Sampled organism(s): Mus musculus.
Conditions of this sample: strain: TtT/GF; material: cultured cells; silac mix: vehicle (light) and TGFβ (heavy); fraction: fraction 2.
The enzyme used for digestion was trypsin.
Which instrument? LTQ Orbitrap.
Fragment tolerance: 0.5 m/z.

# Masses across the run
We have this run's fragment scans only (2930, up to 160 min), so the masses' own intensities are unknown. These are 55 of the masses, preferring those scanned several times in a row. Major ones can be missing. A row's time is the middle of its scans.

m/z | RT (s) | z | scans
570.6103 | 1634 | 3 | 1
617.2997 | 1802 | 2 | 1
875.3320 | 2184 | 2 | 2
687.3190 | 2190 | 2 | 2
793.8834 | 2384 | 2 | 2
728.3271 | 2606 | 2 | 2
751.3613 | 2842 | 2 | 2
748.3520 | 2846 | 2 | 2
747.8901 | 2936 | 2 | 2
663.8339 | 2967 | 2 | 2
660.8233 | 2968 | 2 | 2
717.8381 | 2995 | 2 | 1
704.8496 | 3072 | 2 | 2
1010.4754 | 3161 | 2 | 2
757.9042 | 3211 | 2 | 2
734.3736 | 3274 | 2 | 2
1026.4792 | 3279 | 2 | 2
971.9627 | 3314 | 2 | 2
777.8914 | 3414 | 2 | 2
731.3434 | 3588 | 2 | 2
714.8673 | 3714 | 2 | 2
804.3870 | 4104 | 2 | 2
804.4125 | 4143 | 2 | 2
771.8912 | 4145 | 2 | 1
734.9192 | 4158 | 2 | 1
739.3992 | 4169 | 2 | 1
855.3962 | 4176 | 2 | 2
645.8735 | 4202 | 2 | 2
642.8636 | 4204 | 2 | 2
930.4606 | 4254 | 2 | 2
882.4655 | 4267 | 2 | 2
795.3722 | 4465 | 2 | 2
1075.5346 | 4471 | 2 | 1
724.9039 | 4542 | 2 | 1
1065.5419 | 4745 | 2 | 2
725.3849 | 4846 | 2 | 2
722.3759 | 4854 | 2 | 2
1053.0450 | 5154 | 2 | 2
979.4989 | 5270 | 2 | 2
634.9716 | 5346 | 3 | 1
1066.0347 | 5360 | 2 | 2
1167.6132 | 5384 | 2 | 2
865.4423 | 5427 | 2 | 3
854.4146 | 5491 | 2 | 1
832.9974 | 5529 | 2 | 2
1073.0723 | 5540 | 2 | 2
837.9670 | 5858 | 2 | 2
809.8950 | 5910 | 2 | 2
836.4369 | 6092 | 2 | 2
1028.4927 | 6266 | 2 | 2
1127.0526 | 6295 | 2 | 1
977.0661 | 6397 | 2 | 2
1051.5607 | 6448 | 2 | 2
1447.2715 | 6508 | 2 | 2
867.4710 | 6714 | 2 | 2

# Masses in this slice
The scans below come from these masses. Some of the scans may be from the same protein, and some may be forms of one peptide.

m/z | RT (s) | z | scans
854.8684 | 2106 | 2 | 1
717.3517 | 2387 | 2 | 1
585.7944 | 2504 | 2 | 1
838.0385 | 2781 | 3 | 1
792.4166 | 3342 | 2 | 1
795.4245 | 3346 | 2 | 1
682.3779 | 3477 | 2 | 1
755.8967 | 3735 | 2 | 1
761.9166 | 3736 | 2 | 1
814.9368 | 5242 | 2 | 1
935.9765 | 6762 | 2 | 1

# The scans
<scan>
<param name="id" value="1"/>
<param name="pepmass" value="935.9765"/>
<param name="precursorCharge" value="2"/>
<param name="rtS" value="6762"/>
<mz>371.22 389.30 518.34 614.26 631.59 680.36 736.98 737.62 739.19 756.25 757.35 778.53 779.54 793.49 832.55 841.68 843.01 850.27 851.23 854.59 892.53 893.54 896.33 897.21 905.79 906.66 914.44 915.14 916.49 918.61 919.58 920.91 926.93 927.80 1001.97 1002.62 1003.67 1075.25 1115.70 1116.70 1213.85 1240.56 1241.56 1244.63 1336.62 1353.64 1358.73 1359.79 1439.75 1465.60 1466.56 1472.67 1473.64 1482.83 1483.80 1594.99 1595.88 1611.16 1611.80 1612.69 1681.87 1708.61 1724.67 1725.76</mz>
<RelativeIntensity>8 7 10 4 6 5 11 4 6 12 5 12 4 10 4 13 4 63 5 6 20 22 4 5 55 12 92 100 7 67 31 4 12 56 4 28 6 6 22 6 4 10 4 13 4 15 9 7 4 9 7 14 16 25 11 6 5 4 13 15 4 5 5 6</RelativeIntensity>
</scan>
Assignments: nothing assigned
Best hit: no peptide assigned

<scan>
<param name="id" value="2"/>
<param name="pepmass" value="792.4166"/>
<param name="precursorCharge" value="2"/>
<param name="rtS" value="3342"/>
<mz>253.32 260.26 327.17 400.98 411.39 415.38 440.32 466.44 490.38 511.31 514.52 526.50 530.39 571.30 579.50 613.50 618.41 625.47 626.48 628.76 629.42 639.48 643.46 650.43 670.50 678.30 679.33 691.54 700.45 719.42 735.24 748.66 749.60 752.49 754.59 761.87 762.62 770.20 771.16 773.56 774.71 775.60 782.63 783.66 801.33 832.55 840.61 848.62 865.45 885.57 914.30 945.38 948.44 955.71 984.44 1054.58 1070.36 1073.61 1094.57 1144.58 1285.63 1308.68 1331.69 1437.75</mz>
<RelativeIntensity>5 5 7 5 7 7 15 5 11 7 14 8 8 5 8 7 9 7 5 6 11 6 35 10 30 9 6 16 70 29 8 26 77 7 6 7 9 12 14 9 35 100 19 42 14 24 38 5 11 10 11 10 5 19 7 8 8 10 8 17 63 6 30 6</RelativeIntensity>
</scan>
Assignments: 490.38 = y4; 511.31 = b5; 618.41 = y5; 639.48 = b6; 643.46 = y11(2+); 691.54 = y12-H2O(2+); 700.45 = y12(2+); 719.42 = y6; 735.24 = b7-NH3; 752.49 = b7; 783.66 = precursor-H2O(2+); 832.55 = y7; 848.62 = b8-NH3; 865.45 = b8; 945.38 = y8; 948.44 = b9-H2O; 1073.61 = y9; 1094.57 = b10; 1285.63 = y11; 1308.68 = b12; 1437.75 = b13
Best hit: IANPDQLLTQDVEK
ID confidence: 0.99
Protein: ATP-binding cassette sub-family D member 3 (Abcd3, P55096)

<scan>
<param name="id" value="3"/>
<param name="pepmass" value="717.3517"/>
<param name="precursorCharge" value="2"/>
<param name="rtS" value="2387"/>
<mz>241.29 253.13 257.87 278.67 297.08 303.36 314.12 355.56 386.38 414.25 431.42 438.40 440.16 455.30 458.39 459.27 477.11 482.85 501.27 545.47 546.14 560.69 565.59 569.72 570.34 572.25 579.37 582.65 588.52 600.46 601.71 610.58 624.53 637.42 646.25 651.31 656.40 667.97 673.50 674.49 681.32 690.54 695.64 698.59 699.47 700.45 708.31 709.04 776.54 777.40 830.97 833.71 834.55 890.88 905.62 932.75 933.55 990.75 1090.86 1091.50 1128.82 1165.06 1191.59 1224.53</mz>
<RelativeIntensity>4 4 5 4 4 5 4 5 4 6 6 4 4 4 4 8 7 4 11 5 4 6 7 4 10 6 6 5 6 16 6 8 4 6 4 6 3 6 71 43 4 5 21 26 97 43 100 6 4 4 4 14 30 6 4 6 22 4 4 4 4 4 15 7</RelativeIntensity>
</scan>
Assignments: 501.27 = b5 or y4; 600.46 = b6; 708.31 = precursor-H2O(2+); 777.40 = y6; 834.55 = y7; 933.55 = y8 or b9; 1091.50 = y10; 1224.53 = b11
Best hit: VDQSAVGFEYQGK[Label:13C(6)]
ID confidence: 0.99
Protein: Src substrate cortactin (Cttn, Q60598)

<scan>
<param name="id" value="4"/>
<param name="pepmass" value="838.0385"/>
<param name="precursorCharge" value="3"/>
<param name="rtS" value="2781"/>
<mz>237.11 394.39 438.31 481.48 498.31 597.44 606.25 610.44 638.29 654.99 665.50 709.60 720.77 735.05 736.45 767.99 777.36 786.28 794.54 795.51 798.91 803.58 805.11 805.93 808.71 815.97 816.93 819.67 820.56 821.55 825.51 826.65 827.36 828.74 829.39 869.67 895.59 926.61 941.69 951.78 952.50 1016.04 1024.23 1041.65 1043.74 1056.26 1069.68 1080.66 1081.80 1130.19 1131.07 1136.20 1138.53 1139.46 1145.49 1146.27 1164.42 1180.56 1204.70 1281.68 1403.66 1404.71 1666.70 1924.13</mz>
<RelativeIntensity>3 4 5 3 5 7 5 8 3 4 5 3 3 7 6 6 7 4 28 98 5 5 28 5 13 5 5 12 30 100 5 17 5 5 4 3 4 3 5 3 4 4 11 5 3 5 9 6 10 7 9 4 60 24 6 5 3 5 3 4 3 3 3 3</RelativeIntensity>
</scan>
Assignments: 237.11 = b2; 610.44 = y6; 654.99 = y12(2+); 665.50 = b6; 736.45 = y13(2+); 777.36 = b13-H2O(2+); 786.28 = b13(2+); 805.11 = y21(3+); 821.55 = b14(2+); 895.59 = b15(2+); 926.61 = b8; 941.69 = y9; 1016.04 = b18(2+); 1024.23 = y18(2+); 1080.66 = b19(2+); 1081.80 = y19(2+); 1138.53 = y20(2+); 1180.56 = b21(2+); 1204.70 = b10
Best hit: VHNDAQNFDYDHDAFLGAEEAK[Label:13C(6)]
ID confidence: 0.99
Protein: Calumenin (Calu, O35887)

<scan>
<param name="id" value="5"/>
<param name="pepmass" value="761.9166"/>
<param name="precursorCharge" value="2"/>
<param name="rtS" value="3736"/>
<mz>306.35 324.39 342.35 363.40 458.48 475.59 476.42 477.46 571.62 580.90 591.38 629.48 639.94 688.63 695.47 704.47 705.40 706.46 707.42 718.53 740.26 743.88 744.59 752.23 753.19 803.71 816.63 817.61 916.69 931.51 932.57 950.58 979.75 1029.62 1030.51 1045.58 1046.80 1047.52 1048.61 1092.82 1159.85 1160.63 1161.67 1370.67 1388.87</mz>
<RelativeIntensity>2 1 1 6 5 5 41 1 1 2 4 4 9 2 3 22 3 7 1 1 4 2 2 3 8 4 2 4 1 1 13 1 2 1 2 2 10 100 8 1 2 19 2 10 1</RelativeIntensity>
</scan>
Assignments: 363.40 = y3; 458.48 = y4-H2O; 476.42 = y4; 477.46 = y4 M+1; 580.90 = b9(2+); 591.38 = y5; 629.48 = b10(2+); 639.94 = y10(2+); 695.47 = y11-H2O(2+); 704.47 = y11(2+); 706.46 = b5; 707.42 = b5 M+1; 753.19 = precursor-H2O(2+); 817.61 = y7; 932.57 = b7; 1047.52 = b8; 1048.61 = b8 M+1; 1160.63 = b9; 1161.67 = b9 M+1; 1370.67 = b11
Best hit: DEWLR[Label:13C(6)]PEDLPIK[Label:13C(6)]
ID confidence: 0.99
Protein: Serine--tRNA ligase, cytoplasmic (Sars1, P26638)

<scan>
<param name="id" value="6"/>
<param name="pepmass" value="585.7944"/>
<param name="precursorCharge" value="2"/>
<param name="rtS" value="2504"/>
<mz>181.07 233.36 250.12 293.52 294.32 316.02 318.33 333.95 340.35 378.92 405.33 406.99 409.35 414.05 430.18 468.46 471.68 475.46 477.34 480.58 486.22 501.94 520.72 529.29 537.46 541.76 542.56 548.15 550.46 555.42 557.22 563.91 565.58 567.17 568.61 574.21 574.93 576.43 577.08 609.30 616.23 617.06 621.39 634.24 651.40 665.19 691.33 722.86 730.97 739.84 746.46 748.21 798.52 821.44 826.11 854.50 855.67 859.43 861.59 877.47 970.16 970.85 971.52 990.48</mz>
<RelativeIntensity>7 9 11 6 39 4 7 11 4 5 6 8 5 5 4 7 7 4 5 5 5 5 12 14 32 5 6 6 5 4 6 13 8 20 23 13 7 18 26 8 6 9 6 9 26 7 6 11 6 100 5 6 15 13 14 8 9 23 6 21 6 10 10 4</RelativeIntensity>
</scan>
Assignments: 181.07 = y1; 294.32 = y2; 409.35 = y3; 529.29 = y10(2+); 537.46 = y5; 577.08 = precursor-H2O(2+); 616.23 = b6-H2O; 634.24 = b6; 651.40 = y6; 691.33 = b7; 798.52 = y7; 855.67 = y8; 859.43 = b9-H2O; 877.47 = b9; 990.48 = b10
Best hit: LSDGFNGADLR[Label:13C(6)]
ID confidence: 0.99
Protein: 26S proteasome regulatory subunit 10B (Psmc6, P62334)

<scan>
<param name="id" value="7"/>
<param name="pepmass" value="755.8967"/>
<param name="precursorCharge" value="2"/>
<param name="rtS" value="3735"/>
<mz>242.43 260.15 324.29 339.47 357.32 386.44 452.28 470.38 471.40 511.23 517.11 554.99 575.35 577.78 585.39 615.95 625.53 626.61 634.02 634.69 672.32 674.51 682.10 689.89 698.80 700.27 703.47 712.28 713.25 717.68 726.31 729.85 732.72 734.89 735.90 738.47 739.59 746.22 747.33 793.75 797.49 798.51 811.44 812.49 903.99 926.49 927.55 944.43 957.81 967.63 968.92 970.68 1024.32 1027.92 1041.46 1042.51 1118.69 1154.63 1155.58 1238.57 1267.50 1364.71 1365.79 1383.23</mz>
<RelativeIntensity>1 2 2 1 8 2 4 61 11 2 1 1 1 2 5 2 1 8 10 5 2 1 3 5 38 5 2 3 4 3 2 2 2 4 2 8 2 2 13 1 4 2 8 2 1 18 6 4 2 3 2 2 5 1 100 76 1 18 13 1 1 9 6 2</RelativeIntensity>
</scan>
Assignments: 357.32 = y3; 452.28 = y4-H2O; 470.38 = y4; 471.40 = y4 M+1; 577.78 = b9(2+); 585.39 = y5; 634.02 = y10(2+); 698.80 = y11(2+); 700.27 = b5; 797.49 = b6; 798.51 = b6 M+1; 811.44 = y7; 812.49 = y7 M+1; 926.49 = b7; 927.55 = b7 M+1; 967.63 = y8; 1041.46 = b8; 1042.51 = b8 M+1; 1154.63 = b9; 1155.58 = b9 M+1; 1364.71 = b11; 1365.79 = b11 M+1
Best hit: DEWLRPEDLPIK
ID confidence: 0.99
Protein: Serine--tRNA ligase, cytoplasmic (Sars1, P26638)

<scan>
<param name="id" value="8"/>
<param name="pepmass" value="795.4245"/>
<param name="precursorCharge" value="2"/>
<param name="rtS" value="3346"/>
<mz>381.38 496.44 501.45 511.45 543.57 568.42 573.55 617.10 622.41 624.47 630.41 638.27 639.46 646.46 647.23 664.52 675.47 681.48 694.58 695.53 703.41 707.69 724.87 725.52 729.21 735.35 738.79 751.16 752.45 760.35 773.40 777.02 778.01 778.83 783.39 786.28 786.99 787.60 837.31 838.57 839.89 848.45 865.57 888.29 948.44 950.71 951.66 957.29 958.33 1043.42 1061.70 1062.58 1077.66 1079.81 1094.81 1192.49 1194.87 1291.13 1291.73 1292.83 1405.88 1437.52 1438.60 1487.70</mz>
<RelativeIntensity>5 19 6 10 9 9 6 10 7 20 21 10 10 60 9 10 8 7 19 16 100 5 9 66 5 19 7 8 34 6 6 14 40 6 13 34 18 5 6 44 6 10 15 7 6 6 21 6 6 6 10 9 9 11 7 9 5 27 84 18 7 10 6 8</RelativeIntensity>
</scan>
Against scan 2, this peptide measures about 6.02 Da heavier. Shared peaks include scan 2's b5, b6, b7, b8 and b10. Shifted by that mass: that scan's y4 to 496.44, y5 to 624.47, y6 to 725.52, y7 to 838.57, y8 to 951.66.
Assignments: 381.38 = y3; 496.44 = y4; 511.45 = b5; 622.41 = b6-NH3; 624.47 = y5; 639.46 = b6; 646.46 = y11(2+); 694.58 = y12-H2O(2+); 703.41 = y12(2+); 725.52 = y6; 752.45 = b7; 786.28 = precursor-H2O(2+); 838.57 = y7; 865.57 = b8; 951.66 = y8; 1061.70 = y9-H2O; 1077.66 = b10-NH3; 1079.81 = y9; 1094.81 = b10; 1194.87 = y10; 1291.73 = y11; 1292.83 = y11 M+1; 1405.88 = y12
Best hit: IANPDQLLTQDVEK[Label:13C(6)]
ID confidence: 0.99
Protein: ATP-binding cassette sub-family D member 3 (Abcd3, P55096)

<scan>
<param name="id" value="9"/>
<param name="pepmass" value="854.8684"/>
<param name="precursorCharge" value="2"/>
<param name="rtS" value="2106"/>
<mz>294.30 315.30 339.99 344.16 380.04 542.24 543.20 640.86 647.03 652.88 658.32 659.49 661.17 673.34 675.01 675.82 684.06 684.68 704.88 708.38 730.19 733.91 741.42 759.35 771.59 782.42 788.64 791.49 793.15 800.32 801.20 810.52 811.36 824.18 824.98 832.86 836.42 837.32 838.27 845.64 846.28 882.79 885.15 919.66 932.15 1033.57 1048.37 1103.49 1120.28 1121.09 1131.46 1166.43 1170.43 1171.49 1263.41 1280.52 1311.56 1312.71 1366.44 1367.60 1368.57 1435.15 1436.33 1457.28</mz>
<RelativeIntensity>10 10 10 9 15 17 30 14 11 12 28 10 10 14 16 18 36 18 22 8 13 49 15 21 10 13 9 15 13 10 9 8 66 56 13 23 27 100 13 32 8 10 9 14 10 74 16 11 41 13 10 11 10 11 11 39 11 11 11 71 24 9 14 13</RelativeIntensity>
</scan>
Assignments: 380.04 = y3; 543.20 = y4; 640.86 = y10(2+); 658.32 = y5; 659.49 = y5 M+1; 684.06 = y11(2+); 733.91 = y12(2+); 741.42 = y6-H2O; 759.35 = y6; 845.64 = precursor-H2O(2+); 1033.57 = y8; 1103.49 = y9-NH3; 1120.28 = y9; 1121.09 = y9 M+1; 1166.43 = b10; 1263.41 = y10-NH3; 1280.52 = y10; 1311.56 = b11-H2O; 1367.60 = y11; 1368.57 = y11 M+1
Best hit: ELVSC[Carbamidomethyl]SNC[Carbamidomethyl]TDYQAR[Label:13C(6)]
ID confidence: 0.99
Protein: Serine--tRNA ligase, cytoplasmic (Sars1, P26638)

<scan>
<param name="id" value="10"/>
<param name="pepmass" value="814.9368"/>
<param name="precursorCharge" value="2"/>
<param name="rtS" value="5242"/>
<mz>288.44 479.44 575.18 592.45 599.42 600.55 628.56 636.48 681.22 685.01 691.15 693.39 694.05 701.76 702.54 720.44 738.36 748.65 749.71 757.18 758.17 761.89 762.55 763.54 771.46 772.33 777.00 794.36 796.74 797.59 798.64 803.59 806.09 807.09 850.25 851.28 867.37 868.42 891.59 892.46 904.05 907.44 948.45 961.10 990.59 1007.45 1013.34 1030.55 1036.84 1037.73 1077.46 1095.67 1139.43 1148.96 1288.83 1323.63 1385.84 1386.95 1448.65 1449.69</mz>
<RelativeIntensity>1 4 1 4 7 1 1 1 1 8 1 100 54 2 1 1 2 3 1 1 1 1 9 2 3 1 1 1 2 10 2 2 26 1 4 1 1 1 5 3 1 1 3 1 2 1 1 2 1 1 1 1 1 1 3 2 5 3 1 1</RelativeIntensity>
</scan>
Assignments: 479.44 = y4; 592.45 = y5; 693.39 = y13(2+); 738.36 = b7; 748.65 = y14-H2O(2+); 762.55 = y7; 763.54 = y7 M+1; 806.09 = precursor-H2O(2+); 891.59 = y8; 892.46 = y8 M+1; 1288.83 = y12; 1385.84 = y13; 1386.95 = y13 M+1
Best hit: DQPPNSVEGLLNALR[Label:13C(6)]
ID confidence: 0.99
Protein: CYFIP-related Rac1 interactor B (Cyrib, Q921M7)

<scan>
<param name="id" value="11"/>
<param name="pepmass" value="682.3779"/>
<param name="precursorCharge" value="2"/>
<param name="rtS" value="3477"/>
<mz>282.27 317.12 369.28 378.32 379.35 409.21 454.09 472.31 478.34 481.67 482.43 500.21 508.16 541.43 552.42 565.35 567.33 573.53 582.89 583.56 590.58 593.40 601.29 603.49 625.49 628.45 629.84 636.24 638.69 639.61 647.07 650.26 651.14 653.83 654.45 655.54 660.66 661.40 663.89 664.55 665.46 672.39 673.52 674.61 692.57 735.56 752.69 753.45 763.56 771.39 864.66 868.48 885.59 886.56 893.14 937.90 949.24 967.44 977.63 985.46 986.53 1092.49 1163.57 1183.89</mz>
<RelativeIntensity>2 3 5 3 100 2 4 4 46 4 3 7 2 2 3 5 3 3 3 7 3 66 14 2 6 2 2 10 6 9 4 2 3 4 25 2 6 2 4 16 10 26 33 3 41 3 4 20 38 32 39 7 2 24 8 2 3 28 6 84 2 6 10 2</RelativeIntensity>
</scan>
Assignments: 282.27 = y2; 369.28 = b4-H2O; 379.35 = y3; 472.31 = a5; 478.34 = y4; 500.21 = b5; 593.40 = y5; 601.29 = b6; 654.45 = b7-H2O; 655.54 = b7-H2O M+1; 672.39 = b7; 673.52 = precursor-H2O(2+); 692.57 = y6; 753.45 = b8-H2O; 763.56 = y7; 771.39 = b8; 864.66 = y8; 868.48 = b9-H2O; 886.56 = b9; 967.44 = b10-H2O; 977.63 = y9; 985.46 = b10; 986.53 = b10 M+1; 1092.49 = y10; 1163.57 = y11
Best hit: SLADLTAVDVPTR[Label:13C(6)]
ID confidence: 0.99
Protein: NADH dehydrogenase [ubiquinone] iron-sulfur protein 3, mitochondrial (Ndufs3, Q9DCT2)

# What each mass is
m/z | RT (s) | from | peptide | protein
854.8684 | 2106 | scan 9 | ELVSC[Carbamidomethyl]SNC[Carbamidomethyl]TDYQAR[Label:13C(6)] | Sars1
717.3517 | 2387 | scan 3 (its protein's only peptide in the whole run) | VDQSAVGFEYQGK[Label:13C(6)] | Cttn (rests on one peptide)
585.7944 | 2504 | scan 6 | LSDGFNGADLR[Label:13C(6)] | Psmc6
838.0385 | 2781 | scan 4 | VHNDAQNFDYDHDAFLGAEEAK[Label:13C(6)] | Calu
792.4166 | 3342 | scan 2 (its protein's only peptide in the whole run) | IANPDQLLTQDVEK | Abcd3 (rests on one peptide)
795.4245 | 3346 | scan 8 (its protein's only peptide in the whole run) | IANPDQLLTQDVEK[Label:13C(6)] | Abcd3 (rests on one peptide)
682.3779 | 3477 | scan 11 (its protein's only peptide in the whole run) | SLADLTAVDVPTR[Label:13C(6)] | Ndufs3 (rests on one peptide)
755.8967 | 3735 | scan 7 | DEWLRPEDLPIK | Sars1
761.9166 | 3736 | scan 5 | DEWLR[Label:13C(6)]PEDLPIK[Label:13C(6)] | Sars1
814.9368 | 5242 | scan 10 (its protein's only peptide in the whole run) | DQPPNSVEGLLNALR[Label:13C(6)] | Cyrib (rests on one peptide)
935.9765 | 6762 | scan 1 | not assigned | -

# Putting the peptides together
- Scans 5, 7 and 9: 2 peptides of Serine--tRNA ligase, cytoplasmic (Sars1, P26638). These scans cover residues 282-293 and 391-404 of its 512 residues.